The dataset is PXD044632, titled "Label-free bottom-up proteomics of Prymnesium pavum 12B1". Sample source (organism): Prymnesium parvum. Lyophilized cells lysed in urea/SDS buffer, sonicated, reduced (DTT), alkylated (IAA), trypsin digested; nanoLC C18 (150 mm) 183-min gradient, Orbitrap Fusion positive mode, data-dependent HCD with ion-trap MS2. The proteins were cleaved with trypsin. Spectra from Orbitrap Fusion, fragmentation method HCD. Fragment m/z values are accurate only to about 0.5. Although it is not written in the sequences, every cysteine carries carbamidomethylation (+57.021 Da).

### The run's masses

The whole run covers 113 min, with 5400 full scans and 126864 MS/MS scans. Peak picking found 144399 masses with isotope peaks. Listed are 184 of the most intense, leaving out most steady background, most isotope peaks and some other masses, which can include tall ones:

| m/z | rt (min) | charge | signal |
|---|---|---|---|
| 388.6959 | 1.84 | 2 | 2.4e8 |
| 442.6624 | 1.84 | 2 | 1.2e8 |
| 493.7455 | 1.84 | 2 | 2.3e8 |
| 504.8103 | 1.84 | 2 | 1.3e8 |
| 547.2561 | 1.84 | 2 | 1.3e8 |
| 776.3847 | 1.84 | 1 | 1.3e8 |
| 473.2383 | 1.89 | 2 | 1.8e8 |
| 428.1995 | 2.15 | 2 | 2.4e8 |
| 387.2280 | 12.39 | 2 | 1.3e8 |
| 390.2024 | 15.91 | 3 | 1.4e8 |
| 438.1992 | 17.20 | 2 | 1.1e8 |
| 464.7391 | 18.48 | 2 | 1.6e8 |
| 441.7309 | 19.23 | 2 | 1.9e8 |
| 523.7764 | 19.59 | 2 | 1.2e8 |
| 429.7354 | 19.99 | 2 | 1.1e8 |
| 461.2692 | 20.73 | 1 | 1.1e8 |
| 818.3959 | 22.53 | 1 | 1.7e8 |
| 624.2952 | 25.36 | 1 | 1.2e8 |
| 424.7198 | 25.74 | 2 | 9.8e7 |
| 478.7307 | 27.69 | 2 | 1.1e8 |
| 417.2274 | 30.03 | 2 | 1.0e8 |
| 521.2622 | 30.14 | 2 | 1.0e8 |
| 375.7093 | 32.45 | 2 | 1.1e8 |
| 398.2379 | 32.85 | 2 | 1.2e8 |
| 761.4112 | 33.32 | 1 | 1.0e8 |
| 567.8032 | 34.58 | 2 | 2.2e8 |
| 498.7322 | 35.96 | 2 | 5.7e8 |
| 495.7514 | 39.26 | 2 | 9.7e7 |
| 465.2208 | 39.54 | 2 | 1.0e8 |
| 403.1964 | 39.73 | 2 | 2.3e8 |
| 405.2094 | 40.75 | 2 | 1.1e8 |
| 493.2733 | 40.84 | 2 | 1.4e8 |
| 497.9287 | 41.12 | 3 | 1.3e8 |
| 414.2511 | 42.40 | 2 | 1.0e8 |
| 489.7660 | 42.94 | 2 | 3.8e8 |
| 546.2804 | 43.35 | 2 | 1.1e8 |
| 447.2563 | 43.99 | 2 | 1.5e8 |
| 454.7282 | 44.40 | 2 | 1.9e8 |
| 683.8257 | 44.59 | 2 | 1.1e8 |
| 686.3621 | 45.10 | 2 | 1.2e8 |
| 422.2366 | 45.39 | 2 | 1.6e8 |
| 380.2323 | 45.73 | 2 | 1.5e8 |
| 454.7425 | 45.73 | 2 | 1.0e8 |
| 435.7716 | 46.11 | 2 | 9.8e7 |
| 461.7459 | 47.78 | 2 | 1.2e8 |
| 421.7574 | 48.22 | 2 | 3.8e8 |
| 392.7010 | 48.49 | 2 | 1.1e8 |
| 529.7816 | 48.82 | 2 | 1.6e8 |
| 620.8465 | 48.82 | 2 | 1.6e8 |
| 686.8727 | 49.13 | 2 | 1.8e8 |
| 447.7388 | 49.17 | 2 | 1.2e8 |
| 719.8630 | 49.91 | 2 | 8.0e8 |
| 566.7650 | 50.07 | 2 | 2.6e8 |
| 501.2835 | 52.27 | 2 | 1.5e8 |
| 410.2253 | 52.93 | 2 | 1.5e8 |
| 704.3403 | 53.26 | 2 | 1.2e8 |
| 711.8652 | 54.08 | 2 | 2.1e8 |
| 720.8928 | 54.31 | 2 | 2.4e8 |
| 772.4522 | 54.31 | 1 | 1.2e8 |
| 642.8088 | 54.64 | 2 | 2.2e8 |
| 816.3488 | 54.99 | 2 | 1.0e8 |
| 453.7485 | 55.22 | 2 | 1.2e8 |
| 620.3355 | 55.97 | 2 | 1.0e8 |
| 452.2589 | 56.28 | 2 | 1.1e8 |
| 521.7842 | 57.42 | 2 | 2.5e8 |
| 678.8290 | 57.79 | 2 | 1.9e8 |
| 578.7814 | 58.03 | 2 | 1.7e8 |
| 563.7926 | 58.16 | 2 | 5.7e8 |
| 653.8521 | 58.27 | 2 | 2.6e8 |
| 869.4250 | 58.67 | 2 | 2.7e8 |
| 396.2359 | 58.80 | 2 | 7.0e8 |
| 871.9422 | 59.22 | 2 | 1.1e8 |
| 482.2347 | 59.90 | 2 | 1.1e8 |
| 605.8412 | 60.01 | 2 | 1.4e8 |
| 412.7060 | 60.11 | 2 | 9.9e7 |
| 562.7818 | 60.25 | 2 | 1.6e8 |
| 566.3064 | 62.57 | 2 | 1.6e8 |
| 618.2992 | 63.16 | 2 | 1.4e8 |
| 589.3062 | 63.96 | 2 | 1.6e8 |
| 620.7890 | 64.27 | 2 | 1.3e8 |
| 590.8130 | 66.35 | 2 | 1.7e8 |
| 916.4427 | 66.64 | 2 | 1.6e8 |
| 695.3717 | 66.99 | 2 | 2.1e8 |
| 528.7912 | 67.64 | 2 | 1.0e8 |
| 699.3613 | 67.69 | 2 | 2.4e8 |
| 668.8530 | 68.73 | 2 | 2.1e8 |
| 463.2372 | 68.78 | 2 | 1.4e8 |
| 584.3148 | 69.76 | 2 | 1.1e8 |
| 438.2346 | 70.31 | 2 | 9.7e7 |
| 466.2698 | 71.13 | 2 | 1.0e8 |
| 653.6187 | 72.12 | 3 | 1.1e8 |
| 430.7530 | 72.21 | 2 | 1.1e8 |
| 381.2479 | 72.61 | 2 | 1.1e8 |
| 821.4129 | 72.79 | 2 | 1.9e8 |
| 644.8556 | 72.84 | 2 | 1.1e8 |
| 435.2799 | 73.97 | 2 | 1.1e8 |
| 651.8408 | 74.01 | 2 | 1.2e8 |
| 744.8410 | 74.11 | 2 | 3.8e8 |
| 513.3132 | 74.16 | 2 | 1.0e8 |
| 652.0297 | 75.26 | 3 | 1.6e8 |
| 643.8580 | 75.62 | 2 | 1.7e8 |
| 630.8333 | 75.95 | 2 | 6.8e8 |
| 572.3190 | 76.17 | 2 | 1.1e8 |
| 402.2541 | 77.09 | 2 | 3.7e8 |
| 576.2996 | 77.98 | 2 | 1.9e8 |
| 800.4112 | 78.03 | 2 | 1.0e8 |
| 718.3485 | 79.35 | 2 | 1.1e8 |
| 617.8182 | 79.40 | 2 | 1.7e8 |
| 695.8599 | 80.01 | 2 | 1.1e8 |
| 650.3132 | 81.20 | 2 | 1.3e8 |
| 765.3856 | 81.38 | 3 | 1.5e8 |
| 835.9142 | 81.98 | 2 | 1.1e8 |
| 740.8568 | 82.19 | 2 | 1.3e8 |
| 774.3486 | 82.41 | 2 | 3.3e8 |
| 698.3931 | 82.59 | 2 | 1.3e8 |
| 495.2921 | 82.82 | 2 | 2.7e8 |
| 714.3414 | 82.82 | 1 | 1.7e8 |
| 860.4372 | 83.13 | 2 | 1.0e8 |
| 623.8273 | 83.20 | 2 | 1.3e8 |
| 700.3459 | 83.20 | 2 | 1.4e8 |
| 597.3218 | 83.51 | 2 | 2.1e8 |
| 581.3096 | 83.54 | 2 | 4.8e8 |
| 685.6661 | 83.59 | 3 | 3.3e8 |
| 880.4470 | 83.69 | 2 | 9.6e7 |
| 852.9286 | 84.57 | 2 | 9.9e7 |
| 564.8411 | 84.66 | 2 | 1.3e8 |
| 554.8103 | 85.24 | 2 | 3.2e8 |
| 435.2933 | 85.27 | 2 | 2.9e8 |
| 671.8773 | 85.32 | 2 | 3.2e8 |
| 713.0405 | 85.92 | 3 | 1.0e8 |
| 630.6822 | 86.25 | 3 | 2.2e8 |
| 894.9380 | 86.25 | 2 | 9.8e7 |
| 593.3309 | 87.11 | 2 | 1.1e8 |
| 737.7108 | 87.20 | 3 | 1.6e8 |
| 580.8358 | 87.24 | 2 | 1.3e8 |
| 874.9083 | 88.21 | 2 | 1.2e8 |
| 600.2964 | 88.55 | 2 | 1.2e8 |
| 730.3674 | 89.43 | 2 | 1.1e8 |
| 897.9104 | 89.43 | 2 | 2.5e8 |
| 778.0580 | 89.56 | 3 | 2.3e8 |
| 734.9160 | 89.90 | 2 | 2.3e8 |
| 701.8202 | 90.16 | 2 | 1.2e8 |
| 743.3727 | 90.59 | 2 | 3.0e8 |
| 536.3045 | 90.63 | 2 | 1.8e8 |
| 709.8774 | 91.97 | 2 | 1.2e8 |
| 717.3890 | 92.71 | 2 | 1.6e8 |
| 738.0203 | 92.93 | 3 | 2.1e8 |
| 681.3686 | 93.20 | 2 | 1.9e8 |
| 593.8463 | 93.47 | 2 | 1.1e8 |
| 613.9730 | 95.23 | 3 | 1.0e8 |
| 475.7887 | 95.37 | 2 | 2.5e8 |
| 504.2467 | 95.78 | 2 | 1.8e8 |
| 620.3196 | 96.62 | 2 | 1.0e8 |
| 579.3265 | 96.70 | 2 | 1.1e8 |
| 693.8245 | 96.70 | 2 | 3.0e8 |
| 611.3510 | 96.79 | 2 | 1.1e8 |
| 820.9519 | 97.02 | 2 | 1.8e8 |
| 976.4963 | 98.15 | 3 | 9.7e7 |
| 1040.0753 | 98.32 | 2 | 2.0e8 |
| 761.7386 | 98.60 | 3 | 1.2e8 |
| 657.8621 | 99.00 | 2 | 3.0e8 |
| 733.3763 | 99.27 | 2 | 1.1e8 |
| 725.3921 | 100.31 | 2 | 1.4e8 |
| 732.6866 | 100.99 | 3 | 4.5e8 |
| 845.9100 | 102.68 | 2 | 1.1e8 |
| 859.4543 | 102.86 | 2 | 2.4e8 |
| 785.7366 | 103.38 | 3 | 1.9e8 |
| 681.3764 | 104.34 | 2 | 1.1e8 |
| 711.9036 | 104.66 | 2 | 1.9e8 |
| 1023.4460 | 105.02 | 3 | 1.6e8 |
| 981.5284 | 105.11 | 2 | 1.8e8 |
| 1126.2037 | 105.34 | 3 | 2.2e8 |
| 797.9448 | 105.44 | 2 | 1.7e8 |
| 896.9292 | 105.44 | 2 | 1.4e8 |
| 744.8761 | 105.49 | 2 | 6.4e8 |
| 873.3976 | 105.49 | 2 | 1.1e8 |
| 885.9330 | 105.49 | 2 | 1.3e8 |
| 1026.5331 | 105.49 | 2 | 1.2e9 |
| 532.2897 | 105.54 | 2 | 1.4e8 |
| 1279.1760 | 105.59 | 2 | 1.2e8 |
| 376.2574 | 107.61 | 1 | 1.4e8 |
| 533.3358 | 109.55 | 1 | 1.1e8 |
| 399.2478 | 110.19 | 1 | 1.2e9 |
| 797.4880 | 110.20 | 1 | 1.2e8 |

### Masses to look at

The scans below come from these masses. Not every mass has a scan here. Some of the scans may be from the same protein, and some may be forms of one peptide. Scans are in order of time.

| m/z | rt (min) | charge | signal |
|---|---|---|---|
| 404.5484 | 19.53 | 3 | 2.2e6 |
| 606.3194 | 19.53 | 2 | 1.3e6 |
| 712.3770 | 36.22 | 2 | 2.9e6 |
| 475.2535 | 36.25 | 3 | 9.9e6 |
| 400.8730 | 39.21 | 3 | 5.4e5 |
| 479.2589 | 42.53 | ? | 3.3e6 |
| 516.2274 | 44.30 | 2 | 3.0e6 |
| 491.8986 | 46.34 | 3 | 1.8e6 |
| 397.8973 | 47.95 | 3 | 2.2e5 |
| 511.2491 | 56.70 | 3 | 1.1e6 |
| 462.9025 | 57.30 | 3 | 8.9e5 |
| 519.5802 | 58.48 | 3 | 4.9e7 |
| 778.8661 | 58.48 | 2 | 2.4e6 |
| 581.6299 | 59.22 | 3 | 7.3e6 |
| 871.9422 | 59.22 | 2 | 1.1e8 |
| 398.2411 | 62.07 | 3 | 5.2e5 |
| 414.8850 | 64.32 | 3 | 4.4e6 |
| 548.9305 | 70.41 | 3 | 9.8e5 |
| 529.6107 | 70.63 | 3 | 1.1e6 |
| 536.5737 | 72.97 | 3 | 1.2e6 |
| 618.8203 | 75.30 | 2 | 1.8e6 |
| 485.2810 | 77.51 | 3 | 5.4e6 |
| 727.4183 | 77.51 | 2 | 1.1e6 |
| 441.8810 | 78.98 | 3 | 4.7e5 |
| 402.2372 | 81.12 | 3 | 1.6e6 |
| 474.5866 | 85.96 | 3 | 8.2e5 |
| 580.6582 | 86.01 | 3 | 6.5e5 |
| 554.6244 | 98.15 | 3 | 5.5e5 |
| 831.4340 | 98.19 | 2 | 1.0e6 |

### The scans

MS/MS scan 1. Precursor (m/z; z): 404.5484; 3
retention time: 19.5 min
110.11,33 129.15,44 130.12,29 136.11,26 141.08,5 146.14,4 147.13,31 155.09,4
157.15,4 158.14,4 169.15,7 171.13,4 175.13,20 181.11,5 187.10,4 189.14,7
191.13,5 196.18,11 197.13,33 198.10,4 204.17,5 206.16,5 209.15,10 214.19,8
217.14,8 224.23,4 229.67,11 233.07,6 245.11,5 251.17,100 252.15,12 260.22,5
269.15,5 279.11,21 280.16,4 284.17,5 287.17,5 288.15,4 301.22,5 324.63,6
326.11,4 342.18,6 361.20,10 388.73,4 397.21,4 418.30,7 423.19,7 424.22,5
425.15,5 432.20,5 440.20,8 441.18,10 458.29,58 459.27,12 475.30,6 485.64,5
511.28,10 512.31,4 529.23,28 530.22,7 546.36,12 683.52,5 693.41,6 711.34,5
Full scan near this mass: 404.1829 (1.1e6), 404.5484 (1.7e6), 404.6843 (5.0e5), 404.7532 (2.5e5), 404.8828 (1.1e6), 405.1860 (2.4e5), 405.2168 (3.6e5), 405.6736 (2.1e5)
Leading candidate: QISEAHAGSAIK
Probability: 99%
Protein: Uncharacterized protein (AB1Y20_016997, A0AB34I833)
Peak annotations:
ion	m/z
y1	147.13
y2	260.22
y4	418.30
y5	475.30
y6	546.36
y7(2+)	342.18
b4	458.29
b5	529.23
y1-H2O	129.15
b4-H2O	440.20
b5-H2O	511.28
a2	214.19
a3	301.22
b4-NH3 or b9(2+)	441.18
immonium H	110.11
b4 13C	459.27
b5 13C	530.22

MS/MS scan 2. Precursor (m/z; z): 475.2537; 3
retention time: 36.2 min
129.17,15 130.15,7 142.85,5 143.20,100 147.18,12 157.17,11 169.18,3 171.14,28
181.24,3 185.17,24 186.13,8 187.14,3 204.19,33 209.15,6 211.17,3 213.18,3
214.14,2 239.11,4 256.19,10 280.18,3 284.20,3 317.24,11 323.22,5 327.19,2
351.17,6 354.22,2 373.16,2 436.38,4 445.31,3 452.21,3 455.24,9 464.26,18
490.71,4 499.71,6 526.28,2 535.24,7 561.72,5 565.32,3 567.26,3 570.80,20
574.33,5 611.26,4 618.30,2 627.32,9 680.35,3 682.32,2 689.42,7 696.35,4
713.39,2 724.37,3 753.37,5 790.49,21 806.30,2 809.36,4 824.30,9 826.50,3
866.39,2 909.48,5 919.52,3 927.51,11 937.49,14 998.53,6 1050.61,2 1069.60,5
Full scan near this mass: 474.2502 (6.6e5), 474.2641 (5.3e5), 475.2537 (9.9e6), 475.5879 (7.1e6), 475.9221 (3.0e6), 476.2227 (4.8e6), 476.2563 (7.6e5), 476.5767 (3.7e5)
Leading candidate: AVIAAAHTDEQIGK
Probability: 99%
Protein: phosphoglycerate mutase (2,3-diphosphoglycerate-independent) (AB1Y20_001712, A0AB34KCV0)
Peak annotations:
ion	m/z
y1	147.18
y2	204.19
y3	317.24
y4	445.31
y5	574.33
y6	689.42
y7	790.49
y8	927.51
y8(2+)	464.26
y9	998.53
y9(2+)	499.71
y10	1069.60
y10(2+)	535.24
y11(2+)	570.80
y12(2+)	627.32
b2	171.14
b3	284.20
y1-H2O	129.17
y8-H2O	909.48
y8-H2O(2+)	455.24
a2	143.20
a3	256.19

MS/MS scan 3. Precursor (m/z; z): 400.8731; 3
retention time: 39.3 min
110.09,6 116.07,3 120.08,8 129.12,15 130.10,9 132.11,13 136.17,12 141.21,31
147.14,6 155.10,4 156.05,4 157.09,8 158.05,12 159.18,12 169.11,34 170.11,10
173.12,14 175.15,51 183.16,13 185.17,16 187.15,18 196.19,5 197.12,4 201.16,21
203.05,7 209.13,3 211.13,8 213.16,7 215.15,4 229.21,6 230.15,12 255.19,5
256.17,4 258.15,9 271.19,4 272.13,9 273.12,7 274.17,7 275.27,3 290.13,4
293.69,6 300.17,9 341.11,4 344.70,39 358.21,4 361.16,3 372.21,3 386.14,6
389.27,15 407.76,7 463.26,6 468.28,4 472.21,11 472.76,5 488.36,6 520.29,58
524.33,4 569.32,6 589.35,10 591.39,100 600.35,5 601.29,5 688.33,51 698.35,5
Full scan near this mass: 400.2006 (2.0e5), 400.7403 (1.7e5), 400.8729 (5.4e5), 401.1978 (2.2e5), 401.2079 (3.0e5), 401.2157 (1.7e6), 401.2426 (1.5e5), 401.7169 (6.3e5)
Leading candidate: AWEVETGRPR
Probability: 99%
Protein: Histidine kinase (AB1Y20_004526, A0AB34IZC8)
Peak annotations:
ion	m/z
y1	175.15
y2	272.13
y5(2+)	293.69
y6(2+)	358.21
y7(2+)	407.76
y8(2+)	472.21
b2	258.15
y1-H2O	157.09
y1-NH3	158.05
a2	230.15

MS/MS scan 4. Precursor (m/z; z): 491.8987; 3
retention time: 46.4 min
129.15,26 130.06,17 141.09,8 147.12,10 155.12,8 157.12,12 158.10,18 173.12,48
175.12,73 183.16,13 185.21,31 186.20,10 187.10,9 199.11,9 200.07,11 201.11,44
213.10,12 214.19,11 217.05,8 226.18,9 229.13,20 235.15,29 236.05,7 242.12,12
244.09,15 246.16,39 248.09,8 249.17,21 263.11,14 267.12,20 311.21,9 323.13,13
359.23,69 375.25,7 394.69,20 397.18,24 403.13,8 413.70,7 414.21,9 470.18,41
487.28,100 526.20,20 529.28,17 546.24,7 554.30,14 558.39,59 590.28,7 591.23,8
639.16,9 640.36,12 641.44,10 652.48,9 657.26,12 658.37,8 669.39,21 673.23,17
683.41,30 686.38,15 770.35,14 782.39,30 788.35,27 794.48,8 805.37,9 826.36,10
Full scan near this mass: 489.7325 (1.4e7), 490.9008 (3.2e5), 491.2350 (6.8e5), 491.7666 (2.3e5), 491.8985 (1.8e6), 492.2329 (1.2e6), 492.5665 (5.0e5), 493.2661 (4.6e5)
Leading candidate: MQHEFDQAQLAR
Probability: 99%
Protein: PH domain-containing protein (AB1Y20_002775, A0AB34JCS0)
Peak annotations:
ion	m/z
y1	175.12
y2	246.16
y3	359.23
y4	487.28
y6	686.38
b3	397.18
b3(2+)	199.11
b4	526.20
b5	673.23
b6	788.35
b6(2+)	394.69
y1-H2O	157.12
y1-NH3	158.10
y2-NH3	229.13
y6-NH3	669.39
b2-H2O	242.12
y5 or b9(2+)	558.39

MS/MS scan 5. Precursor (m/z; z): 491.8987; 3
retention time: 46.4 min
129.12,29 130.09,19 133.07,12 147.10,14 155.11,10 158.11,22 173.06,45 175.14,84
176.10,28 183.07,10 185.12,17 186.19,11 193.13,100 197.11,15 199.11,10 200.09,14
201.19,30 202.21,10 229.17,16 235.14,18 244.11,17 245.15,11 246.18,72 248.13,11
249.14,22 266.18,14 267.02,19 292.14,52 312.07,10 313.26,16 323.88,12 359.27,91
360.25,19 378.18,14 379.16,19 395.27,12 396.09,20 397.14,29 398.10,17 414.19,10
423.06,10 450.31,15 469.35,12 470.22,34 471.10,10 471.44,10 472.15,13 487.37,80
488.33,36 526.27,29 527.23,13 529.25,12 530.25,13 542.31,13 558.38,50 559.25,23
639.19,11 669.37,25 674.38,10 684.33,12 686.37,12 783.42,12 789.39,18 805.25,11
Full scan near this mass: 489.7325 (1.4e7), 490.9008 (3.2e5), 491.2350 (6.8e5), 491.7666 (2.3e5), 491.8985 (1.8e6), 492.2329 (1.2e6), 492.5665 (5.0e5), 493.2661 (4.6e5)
The same precursor as scan 4 and at about the same time. The peaks in common include that scan's b3, b3(2+), b4, y1, y2, y3, y4 and y6.
Leading candidate: MQHEFDQAQLAR
Probability: 99%
Protein: PH domain-containing protein (AB1Y20_002775, A0AB34JCS0)
Peak annotations:
ion	m/z
y1	175.14
y2	246.18
y3	359.27
y4	487.37
y5	558.38
y6	686.37
b3	397.14
b3(2+)	199.11
b4	526.27
y1-NH3	158.11
y2-NH3	229.17
y4-H2O	469.35
b3-H2O	379.16
y3 13C	360.25
b4 13C	527.23
y5 13C	559.25

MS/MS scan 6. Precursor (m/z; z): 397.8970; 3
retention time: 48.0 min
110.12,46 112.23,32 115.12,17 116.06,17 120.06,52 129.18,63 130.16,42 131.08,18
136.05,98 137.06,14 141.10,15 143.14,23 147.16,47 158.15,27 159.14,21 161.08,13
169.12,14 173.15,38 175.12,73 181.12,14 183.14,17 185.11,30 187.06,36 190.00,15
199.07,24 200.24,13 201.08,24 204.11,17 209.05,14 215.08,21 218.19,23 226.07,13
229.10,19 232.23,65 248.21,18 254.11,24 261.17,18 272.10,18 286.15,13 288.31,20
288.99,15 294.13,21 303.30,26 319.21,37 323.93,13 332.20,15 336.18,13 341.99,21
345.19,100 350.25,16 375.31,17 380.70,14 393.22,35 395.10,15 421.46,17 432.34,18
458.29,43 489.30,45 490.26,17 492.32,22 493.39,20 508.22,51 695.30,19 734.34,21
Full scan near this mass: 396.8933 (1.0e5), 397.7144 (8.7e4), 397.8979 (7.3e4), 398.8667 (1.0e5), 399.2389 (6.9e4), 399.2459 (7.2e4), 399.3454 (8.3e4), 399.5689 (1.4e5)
Leading candidate: LVHASPELIGR
Probability: 99%
Protein: PKZILLA-2 giant polyketide synthase (PKZILLA-2, A0AB34JL72)
Peak annotations:
ion	m/z
y1	175.12
y2	232.23
y3	345.19
y3(2+)	173.15
y4	458.29
b3	350.25
b5	508.22
b6(2+)	303.30
b7	734.34
y2-NH3	215.08
b3-H2O	332.20
a2	185.11
y5(2+) or b6-H2O(2+)	294.13
immonium H	110.12

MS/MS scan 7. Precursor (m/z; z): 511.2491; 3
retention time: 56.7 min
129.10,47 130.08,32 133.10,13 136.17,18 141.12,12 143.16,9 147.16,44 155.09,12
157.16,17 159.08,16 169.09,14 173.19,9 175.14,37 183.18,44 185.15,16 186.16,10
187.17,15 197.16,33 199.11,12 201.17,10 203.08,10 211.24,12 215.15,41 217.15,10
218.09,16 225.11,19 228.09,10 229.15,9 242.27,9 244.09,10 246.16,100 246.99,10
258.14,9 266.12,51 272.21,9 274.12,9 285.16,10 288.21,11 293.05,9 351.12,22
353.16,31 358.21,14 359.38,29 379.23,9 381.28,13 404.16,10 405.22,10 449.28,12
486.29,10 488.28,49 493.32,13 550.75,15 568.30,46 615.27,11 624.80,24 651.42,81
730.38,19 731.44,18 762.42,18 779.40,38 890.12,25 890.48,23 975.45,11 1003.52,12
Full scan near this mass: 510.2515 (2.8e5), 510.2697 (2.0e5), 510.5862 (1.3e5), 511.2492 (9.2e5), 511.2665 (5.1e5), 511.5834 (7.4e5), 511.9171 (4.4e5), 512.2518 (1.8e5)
Leading candidate: EGPLCDETLRDVK
Probability: 99%
Protein: Tr-type G domain-containing protein (AB1Y20_000861, A0AB34K9V7)
Peak annotations:
ion	m/z
y1	147.16
y2	246.16
y8	975.45
y8(2+)	488.28
y9(2+)	568.30
y10(2+)	624.80
b2	187.17
y1-H2O	129.10
y2-H2O	228.09
b2-H2O	169.09
b3-H2O	266.12
a2	159.08
b4-H2O or y9(3+)	379.23

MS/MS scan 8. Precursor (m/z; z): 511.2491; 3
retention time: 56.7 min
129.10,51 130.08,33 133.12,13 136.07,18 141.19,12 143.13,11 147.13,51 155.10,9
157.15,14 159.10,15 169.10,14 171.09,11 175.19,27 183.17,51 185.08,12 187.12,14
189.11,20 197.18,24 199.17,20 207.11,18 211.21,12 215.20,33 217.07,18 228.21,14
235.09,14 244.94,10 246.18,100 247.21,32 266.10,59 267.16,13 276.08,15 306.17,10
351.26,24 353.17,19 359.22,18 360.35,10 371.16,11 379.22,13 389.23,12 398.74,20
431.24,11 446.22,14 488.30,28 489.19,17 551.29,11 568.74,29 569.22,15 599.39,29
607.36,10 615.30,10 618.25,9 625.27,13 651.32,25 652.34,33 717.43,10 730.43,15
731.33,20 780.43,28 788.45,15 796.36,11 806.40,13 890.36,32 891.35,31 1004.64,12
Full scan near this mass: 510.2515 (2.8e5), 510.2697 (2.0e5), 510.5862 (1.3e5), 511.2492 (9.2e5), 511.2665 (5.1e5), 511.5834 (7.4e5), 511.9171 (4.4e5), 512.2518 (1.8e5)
Same precursor as scan 7 and at about the same time. The peaks in common include that scan's b2, y1, y2, y8(2+), y9(2+) and y10(2+).
Leading candidate: EGPLCDETLRDVK
Probability: 99%
Protein: Tr-type G domain-containing protein (AB1Y20_000861, A0AB34K9V7)
Peak annotations:
ion	m/z
y1	147.13
y2	246.18
y6	731.33
y8(2+)	488.30
y9(2+)	568.74
y10(2+)	625.27
b2	187.12
y1-H2O	129.10
y2-H2O	228.21
b2-H2O	169.10
b3-H2O	266.10
a2	159.10
b4-H2O or y9(3+)	379.22

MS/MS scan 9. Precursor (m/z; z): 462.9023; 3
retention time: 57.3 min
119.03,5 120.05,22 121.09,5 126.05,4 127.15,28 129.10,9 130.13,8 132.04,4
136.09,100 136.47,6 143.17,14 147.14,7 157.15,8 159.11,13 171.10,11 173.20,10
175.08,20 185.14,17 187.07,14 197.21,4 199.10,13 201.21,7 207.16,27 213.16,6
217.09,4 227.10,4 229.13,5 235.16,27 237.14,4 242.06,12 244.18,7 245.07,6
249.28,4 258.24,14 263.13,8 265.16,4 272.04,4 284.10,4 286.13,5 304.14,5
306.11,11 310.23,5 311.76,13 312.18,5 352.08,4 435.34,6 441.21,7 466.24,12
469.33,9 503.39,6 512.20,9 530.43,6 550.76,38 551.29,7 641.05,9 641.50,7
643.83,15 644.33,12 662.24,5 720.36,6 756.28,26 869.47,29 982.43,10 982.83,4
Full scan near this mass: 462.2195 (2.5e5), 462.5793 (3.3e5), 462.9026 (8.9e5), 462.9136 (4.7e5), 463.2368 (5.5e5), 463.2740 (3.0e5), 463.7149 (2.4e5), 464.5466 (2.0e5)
Leading candidate: YAAVILDEAHER
Probability: 99%
Protein: RNA helicase (AB1Y20_010752, A0AB34IPE3)
Peak annotations:
ion	m/z
y1	175.08
y2	304.14
y3	441.21
y4	512.20
y6	756.28
y7	869.47
y7(2+)	435.34
y8	982.43
b2	235.16
b3	306.11
y1-H2O	157.15
y2-H2O	286.13
b2-H2O	217.09
a2	207.16
immonium Y	136.09

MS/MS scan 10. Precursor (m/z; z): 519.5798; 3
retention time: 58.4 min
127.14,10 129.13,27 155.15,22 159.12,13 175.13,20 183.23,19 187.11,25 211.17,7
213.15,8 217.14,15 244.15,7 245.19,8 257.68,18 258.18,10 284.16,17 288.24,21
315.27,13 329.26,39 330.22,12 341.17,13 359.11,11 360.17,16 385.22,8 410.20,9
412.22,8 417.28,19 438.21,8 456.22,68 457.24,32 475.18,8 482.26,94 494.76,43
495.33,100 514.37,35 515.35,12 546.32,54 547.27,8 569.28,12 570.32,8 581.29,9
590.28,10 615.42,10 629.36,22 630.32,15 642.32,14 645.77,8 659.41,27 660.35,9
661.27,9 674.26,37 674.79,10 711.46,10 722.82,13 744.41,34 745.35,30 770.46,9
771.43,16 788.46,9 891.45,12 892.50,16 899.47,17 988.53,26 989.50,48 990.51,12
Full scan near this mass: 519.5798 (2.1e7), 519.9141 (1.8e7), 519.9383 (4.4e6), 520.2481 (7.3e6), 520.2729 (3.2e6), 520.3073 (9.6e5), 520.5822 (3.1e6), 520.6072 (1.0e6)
Leading candidate: LPGEGDPFDDGKGPR
Probability: 99%
Protein: Uncharacterized protein (AB1Y20_001293, A0AB34KC49)
Peak annotations:
ion	m/z
y1	175.13
y3	329.26
y5	514.37
y5(2+)	257.68
y6	629.36
y6(2+)	315.27
y7	744.41
y8	891.45
y9	988.53
y9(2+)	494.76
y13(2+)	674.26
y14(2+)	722.82
y14(3+)	482.26
b2	211.17
b6	569.28
a2	183.23
y5 13C	515.35

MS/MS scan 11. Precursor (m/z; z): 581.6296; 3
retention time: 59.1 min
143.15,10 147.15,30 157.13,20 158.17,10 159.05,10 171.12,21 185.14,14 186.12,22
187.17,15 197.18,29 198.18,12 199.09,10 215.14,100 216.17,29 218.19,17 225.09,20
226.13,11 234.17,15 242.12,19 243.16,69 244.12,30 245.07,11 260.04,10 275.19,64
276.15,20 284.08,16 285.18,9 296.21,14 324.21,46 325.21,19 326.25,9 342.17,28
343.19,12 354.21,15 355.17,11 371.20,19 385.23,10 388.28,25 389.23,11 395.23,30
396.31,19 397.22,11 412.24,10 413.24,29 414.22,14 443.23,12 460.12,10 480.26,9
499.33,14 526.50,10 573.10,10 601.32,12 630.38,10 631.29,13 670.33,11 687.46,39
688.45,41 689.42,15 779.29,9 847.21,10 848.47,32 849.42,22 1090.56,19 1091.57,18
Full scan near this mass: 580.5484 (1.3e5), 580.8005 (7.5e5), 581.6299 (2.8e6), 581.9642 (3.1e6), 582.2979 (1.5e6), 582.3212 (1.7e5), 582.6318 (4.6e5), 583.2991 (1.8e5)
Leading candidate: EIVAIQGGQCGNQIGAK
Probability: 99%
Protein: Tubulin beta chain (AB1Y20_011413, A0AB34ILT0)
Peak annotations:
ion	m/z
y1	147.15
y2	218.19
y3	275.19
y4	388.28
y6	630.38
y7	687.46
b2	243.16
b3	342.17
b4	413.24
y4-NH3	371.20
y5-NH3	499.33
y7-NH3	670.33
b2-H2O	225.09
b3-H2O	324.21
b4-H2O	395.23
a2	215.14

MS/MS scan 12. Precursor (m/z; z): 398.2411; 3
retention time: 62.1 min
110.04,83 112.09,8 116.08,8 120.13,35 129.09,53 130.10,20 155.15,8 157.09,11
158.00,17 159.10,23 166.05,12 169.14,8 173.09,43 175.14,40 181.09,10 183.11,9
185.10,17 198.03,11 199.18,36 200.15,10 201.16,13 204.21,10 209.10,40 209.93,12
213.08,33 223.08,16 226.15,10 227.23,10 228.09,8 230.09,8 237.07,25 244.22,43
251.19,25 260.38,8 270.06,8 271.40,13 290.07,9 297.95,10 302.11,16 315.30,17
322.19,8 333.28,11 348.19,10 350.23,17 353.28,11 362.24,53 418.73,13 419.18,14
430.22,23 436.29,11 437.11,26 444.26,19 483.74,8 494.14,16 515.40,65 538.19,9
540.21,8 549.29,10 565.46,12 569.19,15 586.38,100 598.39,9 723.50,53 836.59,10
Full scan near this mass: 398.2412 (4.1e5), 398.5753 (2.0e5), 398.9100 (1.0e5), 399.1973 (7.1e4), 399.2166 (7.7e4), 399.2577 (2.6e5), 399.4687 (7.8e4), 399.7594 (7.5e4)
Leading candidate: LSGVLHAAGVLR
Probability: 99%
Protein: PKZILLA-2 giant polyketide synthase (PKZILLA-2, A0AB34JL72)
Peak annotations:
ion	m/z
y1	175.14
y4	444.26
y5	515.40
y6	586.38
y7	723.50
y7(2+)	362.24
y8	836.59
y8(2+)	418.73
b2	201.16
y1-H2O	157.09
b2-H2O	183.11
a2	173.09
a3	230.09
immonium H	110.04

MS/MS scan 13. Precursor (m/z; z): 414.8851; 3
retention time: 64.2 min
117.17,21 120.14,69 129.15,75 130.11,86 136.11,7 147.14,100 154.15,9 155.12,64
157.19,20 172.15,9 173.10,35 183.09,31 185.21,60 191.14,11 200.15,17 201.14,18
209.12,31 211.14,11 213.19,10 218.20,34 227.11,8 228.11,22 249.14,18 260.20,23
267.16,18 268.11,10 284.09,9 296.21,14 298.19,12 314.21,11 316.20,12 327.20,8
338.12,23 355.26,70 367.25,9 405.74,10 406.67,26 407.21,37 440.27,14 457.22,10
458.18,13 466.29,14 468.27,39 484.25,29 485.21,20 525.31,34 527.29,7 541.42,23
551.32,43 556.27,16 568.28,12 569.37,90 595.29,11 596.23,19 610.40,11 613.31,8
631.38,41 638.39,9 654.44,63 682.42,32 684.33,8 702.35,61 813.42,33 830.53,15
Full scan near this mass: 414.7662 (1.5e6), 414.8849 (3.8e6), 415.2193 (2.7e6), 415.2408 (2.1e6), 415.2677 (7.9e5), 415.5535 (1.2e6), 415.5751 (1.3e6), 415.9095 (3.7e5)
Leading candidate: EALVQAFEHAK
Probability: 99%
Protein: phosphoglycerate mutase (2,3-diphosphoglycerate-independent) (AB1Y20_001712, A0AB34KCV0)
Peak annotations:
ion	m/z
y1	147.14
y2	218.20
y3	355.26
y4	484.25
y5	631.38
y5(2+)	316.20
y6	702.35
y7	830.53
b2	201.14
b3	314.21
b5	541.42
y1-H2O	129.15
y2-H2O	200.15
y4-H2O	466.29
y5-H2O	613.31
b2-H2O	183.09
b3-H2O	296.21
a2	173.10
immonium F	120.14

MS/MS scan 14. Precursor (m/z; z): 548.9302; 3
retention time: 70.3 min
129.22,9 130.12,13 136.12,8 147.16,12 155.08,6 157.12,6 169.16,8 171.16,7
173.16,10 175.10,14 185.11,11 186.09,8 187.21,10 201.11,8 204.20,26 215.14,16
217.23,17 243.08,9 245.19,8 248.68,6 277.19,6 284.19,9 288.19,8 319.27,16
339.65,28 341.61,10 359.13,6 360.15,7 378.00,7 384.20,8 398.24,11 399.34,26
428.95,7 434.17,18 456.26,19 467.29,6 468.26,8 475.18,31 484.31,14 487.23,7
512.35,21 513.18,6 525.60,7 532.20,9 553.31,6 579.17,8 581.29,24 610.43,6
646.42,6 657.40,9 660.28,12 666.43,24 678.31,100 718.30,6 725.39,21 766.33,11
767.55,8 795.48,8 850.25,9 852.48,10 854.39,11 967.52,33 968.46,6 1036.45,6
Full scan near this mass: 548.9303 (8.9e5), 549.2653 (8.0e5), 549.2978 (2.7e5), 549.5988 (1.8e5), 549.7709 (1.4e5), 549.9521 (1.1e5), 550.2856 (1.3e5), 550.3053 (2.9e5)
Leading candidate: LERLPGEGDPFDDGK
Probability: 99%
Protein: Uncharacterized protein (AB1Y20_001293, A0AB34KC49)
Peak annotations:
ion	m/z
y1	147.16
y2	204.20
y3	319.27
y4	434.17
y5	581.29
y6	678.31
y6(2+)	339.65
y8	850.25
y10	1036.45
y14(2+)	766.33
b2	243.08
b3	399.34
b4	512.35
b6	666.43
b7	795.48
b7(2+)	398.24
b8	852.48
b9	967.52
y1-H2O	129.22
y1-NH3	130.12
y6-H2O	660.28
b9-H2O(2+)	475.18
a2	215.14
b9(2+) or a4	484.31
b4 13C	513.18
b9 13C	968.46

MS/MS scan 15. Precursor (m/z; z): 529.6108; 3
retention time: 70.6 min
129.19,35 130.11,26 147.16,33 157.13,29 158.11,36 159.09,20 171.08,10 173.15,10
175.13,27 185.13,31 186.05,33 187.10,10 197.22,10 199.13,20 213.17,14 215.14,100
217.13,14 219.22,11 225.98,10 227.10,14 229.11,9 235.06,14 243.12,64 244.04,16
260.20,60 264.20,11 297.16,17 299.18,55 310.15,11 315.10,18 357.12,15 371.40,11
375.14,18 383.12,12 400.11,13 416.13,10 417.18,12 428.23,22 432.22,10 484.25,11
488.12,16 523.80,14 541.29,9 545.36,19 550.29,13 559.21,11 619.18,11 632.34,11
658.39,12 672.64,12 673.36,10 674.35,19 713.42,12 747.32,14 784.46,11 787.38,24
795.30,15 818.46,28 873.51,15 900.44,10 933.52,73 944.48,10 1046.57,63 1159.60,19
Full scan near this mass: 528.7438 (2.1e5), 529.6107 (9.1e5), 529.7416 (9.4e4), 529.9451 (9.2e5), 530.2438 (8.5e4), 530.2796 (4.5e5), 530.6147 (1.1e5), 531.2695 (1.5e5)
Leading candidate: LENALLDADEKDLK
Probability: 99%
Protein: non-specific serine/threonine protein kinase (AB1Y20_006682, A0AB34J0D7)
Peak annotations:
ion	m/z
y1	147.16
y2	260.20
y3	375.14
y5	632.34
y6	747.32
y7	818.46
y8	933.52
y9	1046.57
y10	1159.60
b2	243.12
b3	357.12
b4	428.23
b5	541.29
y1-H2O	129.19
a2	215.14

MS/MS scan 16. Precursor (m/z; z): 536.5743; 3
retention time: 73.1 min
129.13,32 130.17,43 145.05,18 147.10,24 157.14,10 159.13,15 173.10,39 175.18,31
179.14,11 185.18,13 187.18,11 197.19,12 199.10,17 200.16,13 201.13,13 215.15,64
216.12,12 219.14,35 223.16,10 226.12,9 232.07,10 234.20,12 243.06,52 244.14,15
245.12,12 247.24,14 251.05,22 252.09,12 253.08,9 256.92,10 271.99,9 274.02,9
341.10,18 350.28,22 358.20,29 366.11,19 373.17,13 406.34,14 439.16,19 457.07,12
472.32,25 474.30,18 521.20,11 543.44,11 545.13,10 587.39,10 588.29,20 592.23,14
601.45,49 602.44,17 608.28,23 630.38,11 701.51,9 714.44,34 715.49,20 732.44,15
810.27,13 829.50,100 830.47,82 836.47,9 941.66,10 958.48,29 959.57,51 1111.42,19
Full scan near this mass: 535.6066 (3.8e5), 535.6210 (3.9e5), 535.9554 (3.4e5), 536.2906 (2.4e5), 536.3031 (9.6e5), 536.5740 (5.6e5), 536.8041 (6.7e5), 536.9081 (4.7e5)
Leading candidate: FVLHDWSDSDCVK
Probability: 99%
Protein: O-methyltransferase C-terminal domain-containing protein (AB1Y20_009594, A0AB34K5E3)
Peak annotations:
ion	m/z
y1	147.10
y3	406.34
y4	521.20
y5	608.28
y7	810.27
y9	1111.42
b2	247.24
b10(2+)	601.45
y1-H2O	129.13
a2	219.14
immonium W	159.13

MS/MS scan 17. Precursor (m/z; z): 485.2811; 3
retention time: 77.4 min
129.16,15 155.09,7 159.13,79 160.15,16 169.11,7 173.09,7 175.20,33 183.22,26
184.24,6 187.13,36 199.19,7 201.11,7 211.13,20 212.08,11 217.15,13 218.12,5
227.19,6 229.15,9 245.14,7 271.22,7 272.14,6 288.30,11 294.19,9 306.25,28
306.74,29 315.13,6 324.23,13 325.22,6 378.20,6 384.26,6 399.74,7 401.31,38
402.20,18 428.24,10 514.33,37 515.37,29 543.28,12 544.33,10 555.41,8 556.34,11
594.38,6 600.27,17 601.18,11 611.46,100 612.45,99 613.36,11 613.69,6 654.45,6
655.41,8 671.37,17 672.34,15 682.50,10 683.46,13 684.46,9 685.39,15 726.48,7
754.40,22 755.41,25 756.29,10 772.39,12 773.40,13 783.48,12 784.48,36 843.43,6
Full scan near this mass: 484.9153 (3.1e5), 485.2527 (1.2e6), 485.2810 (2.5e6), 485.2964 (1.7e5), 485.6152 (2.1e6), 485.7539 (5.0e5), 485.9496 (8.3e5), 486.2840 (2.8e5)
Leading candidate: KGELDGATAPLLLR
Probability: 99%
Protein: Uncharacterized protein (AB1Y20_016997, A0AB34I833)
Peak annotations:
ion	m/z
y1	175.20
y2	288.30
y3	401.31
y3(2+)	201.11
y4	514.33
y5	611.46
y5(2+)	306.25
y6	682.50
y7	783.48
b3	315.13
b4	428.24
b5	543.28
b6	600.27
b7	671.37
b8	772.39
b9	843.43
y2-NH3	271.22
y3-NH3	384.26
y5-NH3	594.38
b2-NH3	169.11
b8-H2O	754.40

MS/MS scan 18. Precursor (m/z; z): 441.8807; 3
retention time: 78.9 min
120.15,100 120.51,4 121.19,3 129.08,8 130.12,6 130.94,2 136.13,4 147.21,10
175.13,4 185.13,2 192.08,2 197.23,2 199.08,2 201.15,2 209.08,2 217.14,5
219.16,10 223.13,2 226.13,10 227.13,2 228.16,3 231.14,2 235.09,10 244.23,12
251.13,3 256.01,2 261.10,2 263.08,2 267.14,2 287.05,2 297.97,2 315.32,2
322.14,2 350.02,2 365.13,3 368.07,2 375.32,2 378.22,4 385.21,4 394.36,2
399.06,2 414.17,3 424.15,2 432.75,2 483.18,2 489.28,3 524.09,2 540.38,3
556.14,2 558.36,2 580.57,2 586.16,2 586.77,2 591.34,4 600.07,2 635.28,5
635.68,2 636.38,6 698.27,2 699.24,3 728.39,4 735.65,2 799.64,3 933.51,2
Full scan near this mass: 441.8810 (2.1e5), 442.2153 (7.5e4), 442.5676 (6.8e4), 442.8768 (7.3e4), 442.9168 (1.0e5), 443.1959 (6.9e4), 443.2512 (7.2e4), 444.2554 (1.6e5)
Leading candidate: FDDFAHLYAPK
Probability: 99%
Protein: Sas10 C-terminal domain-containing protein (AB1Y20_001827, A0AB34KDJ5)
Peak annotations:
ion	m/z
y1	147.21
y2	244.23
y3	315.32
y5	591.34
y6	728.39
y7	799.64
b2	263.08
b3	378.22
y2-H2O	226.13
a2	235.09
immonium F	120.15
immonium Y	136.13

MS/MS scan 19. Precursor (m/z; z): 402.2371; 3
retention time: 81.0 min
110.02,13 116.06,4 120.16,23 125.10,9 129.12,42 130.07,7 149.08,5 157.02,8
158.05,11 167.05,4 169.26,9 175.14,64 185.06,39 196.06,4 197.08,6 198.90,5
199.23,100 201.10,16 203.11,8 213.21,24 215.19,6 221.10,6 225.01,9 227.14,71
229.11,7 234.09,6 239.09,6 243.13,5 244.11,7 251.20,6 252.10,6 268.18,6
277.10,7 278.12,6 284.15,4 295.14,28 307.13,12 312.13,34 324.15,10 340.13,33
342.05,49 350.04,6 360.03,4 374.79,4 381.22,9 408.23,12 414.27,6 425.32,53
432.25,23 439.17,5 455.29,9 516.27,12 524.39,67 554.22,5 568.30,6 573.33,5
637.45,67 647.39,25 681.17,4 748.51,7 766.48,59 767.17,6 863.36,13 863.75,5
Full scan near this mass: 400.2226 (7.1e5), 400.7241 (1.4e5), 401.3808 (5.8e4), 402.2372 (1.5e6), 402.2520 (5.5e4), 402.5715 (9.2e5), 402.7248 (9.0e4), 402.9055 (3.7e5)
Leading candidate: LLDPELVLHR
Probability: 99%
Protein: Phospholipid/glycerol acyltransferase domain-containing protein (AB1Y20_001683, A0AB34KBW4)
Peak annotations:
ion	m/z
y1	175.14
y2	312.13
y3	425.32
y4	524.39
y5	637.45
y6	766.48
y7(2+)	432.25
b2	227.14
b5	568.30
b9(2+)	516.27
y1-NH3	158.05
y2-NH3	295.14
y3-NH3	408.23
y6-H2O(2+)	374.79
b3-H2O	324.15
a2	199.23
y3(2+) or y5(3+)	213.21
immonium H	110.02

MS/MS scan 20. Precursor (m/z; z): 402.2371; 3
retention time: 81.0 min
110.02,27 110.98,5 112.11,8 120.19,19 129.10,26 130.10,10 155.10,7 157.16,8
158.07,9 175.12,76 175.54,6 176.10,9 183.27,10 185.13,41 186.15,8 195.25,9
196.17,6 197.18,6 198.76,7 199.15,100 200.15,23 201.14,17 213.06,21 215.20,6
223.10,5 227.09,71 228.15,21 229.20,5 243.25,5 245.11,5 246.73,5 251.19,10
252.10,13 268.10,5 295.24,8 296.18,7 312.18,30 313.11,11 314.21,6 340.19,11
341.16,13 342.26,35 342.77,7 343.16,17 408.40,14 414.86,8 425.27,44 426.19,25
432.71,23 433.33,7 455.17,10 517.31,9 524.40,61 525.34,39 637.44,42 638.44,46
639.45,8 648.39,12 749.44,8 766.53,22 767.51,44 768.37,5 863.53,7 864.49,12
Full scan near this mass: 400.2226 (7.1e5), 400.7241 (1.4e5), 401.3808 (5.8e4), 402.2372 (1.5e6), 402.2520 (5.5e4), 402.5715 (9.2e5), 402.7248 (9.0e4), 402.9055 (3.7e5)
The same precursor as scan 19 and at about the same time. Recurring here: scan 19's b2, y1, y2, y3, y4, y5, y6 and y7(2+).
Leading candidate: LLDPELVLHR
Probability: 99%
Protein: Phospholipid/glycerol acyltransferase domain-containing protein (AB1Y20_001683, A0AB34KBW4)
Peak annotations:
ion	m/z
y1	175.12
y2	312.18
y3	425.27
y4	524.40
y5	637.44
y6	766.53
y7	863.53
y7(2+)	432.71
b2	227.09
b3	342.26
b6(2+)	341.16
y1-H2O	157.16
y1-NH3	158.07
y2-NH3	295.24
y6-NH3	749.44
a2	199.15
immonium H	110.02

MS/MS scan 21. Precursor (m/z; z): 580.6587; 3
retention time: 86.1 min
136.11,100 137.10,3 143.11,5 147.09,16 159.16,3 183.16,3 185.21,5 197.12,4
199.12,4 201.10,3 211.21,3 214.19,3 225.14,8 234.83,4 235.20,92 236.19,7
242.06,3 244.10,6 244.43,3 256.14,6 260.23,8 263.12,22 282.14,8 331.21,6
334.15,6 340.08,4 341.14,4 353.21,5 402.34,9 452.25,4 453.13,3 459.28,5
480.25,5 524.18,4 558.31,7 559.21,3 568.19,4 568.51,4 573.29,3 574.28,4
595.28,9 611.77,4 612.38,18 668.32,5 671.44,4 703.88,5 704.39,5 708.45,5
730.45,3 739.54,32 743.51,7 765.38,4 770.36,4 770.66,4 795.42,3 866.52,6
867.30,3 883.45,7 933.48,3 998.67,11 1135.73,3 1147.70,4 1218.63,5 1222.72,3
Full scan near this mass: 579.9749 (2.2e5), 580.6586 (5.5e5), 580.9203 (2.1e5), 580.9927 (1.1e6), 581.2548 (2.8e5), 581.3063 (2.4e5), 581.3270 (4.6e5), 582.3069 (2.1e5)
Leading candidate: YVAALSHDLGTPIAALK
Probability: 99%
Protein: Histidine kinase (AB1Y20_004526, A0AB34IZC8)
Peak annotations:
ion	m/z
y1	147.09
y2	260.23
y3	331.21
y4	402.34
y6	612.38
y8	770.36
y9	883.45
y10	998.67
y11	1135.73
y11(2+)	568.51
y12	1222.72
y12(2+)	611.77
y13(2+)	668.32
y14(2+)	703.88
y15(2+)	739.54
b2	263.12
b3	334.15
y6-NH3	595.28
y9-NH3	866.52
a2	235.20
immonium Y	136.11

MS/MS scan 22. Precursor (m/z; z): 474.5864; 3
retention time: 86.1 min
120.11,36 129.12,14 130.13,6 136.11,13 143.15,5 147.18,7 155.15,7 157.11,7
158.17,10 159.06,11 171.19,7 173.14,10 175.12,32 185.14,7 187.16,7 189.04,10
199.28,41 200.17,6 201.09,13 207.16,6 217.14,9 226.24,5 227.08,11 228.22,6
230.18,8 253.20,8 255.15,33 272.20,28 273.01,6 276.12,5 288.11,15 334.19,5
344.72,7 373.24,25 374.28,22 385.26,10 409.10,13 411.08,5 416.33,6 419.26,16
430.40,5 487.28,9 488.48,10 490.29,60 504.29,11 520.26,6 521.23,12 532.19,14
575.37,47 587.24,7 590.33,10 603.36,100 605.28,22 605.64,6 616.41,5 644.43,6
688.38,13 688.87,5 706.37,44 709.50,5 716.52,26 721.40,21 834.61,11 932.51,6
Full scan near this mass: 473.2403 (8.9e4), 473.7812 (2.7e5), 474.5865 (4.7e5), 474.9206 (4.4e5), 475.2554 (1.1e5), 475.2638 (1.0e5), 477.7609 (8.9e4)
Leading candidate: LRDFAITDAFPR
Probability: 99%
Protein: Uncharacterized protein (AB1Y20_016997, A0AB34I833)
Peak annotations:
ion	m/z
y1	175.12
y2	272.20
y3	419.26
y4	490.29
y5	605.28
y6	706.37
b3	385.26
b4	532.19
b5	603.36
b6	716.52
b7(2+)	409.10
b8	932.51
y1-H2O	157.11
y2-NH3	255.15
y5-H2O	587.24
y6-H2O(2+)	344.72
b2-NH3	253.20
a4	504.29
a5 or b10(2+)	575.37
y6-H2O or a6	688.38
immonium F	120.11

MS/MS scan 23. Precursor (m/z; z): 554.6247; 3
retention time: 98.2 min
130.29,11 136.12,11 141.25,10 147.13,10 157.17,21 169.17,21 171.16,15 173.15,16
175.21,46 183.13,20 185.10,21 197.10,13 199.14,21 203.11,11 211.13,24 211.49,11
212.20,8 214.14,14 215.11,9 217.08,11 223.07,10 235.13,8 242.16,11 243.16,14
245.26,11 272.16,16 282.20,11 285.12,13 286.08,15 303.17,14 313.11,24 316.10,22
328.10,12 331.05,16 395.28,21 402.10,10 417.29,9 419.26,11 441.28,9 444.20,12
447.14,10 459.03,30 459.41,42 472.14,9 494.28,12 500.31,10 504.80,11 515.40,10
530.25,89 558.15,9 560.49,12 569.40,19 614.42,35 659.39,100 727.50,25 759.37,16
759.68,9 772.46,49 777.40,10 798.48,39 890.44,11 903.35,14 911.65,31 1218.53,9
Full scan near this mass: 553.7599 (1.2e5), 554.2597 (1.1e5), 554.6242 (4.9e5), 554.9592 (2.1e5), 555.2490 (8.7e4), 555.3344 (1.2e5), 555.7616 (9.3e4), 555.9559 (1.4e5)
Leading candidate: TTQIPAFMLEAGVQR
Probability: 99%
Protein: RNA helicase (AB1Y20_010752, A0AB34IPE3)
Peak annotations:
ion	m/z
y1	175.21
y2	303.17
y3	402.10
y4	459.41
y5	530.25
y6	659.39
y7	772.46
y8	903.35
y11	1218.53
b2	203.11
b3	331.05
b4	444.20
b7	759.37
b8	890.44
y2-H2O	285.12
y2-NH3	286.08
y4-H2O	441.28
b2-H2O	185.10
b3-H2O	313.11

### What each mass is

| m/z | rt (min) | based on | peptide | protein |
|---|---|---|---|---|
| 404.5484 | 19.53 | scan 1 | QISEAHAGSAIK | Uncharacterized protein (A0AB34I833) |
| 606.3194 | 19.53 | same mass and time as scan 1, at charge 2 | QISEAHAGSAIK | Uncharacterized protein (A0AB34I833) |
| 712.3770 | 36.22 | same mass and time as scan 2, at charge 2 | AVIAAAHTDEQIGK | phosphoglycerate mutase (2,3-diphosphoglycerate-independent) (A0AB34KCV0) |
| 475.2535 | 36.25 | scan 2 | AVIAAAHTDEQIGK | phosphoglycerate mutase (2,3-diphosphoglycerate-independent) (A0AB34KCV0) |
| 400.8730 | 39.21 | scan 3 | AWEVETGRPR | Histidine kinase (A0AB34IZC8) |
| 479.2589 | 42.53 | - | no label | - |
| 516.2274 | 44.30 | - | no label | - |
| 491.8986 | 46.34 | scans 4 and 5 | MQHEFDQAQLAR | PH domain-containing protein (A0AB34JCS0) |
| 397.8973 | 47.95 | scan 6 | LVHASPELIGR | PKZILLA-2 |
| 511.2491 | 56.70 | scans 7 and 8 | EGPLCDETLRDVK | Tr-type G domain-containing protein (A0AB34K9V7) |
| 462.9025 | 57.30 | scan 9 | YAAVILDEAHER | RNA helicase (A0AB34IPE3) |
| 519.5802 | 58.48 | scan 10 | LPGEGDPFDDGKGPR | Uncharacterized protein (A0AB34KC49) |
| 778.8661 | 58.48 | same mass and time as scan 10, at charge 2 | LPGEGDPFDDGKGPR | Uncharacterized protein (A0AB34KC49) |
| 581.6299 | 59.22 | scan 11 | EIVAIQGGQCGNQIGAK | Tubulin beta chain (A0AB34ILT0) |
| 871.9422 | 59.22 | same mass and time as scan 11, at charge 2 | EIVAIQGGQCGNQIGAK | Tubulin beta chain (A0AB34ILT0) |
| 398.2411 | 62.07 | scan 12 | LSGVLHAAGVLR | PKZILLA-2 |
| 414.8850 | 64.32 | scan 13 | EALVQAFEHAK | phosphoglycerate mutase (2,3-diphosphoglycerate-independent) (A0AB34KCV0) |
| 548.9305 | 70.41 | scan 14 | LERLPGEGDPFDDGK | Uncharacterized protein (A0AB34KC49) |
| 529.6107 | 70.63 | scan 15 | LENALLDADEKDLK | non-specific serine/threonine protein kinase (A0AB34J0D7) |
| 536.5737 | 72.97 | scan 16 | FVLHDWSDSDCVK | O-methyltransferase C-terminal domain-containing protein (A0AB34K5E3) |
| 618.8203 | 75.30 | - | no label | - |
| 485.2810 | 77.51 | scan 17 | KGELDGATAPLLLR | Uncharacterized protein (A0AB34I833) |
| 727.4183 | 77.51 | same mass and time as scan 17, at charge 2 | KGELDGATAPLLLR | Uncharacterized protein (A0AB34I833) |
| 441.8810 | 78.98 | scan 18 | FDDFAHLYAPK | Sas10 C-terminal domain-containing protein (A0AB34KDJ5) |
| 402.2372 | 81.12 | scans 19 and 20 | LLDPELVLHR | Phospholipid/glycerol acyltransferase domain-containing protein (A0AB34KBW4) |
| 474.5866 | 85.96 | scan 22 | LRDFAITDAFPR | Uncharacterized protein (A0AB34I833) |
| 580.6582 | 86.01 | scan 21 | YVAALSHDLGTPIAALK | Histidine kinase (A0AB34IZC8) |
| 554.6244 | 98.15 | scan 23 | TTQIPAFMLEAGVQR | RNA helicase (A0AB34IPE3) |
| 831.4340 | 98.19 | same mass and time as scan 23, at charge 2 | TTQIPAFMLEAGVQR | RNA helicase (A0AB34IPE3) |

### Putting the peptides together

- Scans 1, 17 and 22: 3 peptides of Uncharacterized protein (AB1Y20_016997, A0AB34I833). These scans cover residues 161-172, 433-444 and 712-725 of its 872 residues.
- Scans 2 and 13: 2 peptides of phosphoglycerate mutase (2,3-diphosphoglycerate-independent) (AB1Y20_001712, A0AB34KCV0). These scans cover residues 95-105 and 410-423 of its 509 residues.
- Scans 3 and 21: 2 peptides of Histidine kinase (AB1Y20_004526, A0AB34IZC8). These scans cover residues 185-201 and 499-508 of its 779 residues.
- Scans 6 and 12: 2 peptides of PKZILLA-2 giant polyketide synthase (PKZILLA-2, A0AB34JL72). These scans cover residues 3320-3331 and 25900-25910 of its 30685 residues.
- Scans 9 and 23: 2 peptides of RNA helicase (AB1Y20_010752, A0AB34IPE3). These scans cover residues 78-92 and 163-174 of its 700 residues.
- Scans 10 and 14: 2 peptides of Uncharacterized protein (AB1Y20_001293, A0AB34KC49). These scans cover residues 35-52 of its 192 residues.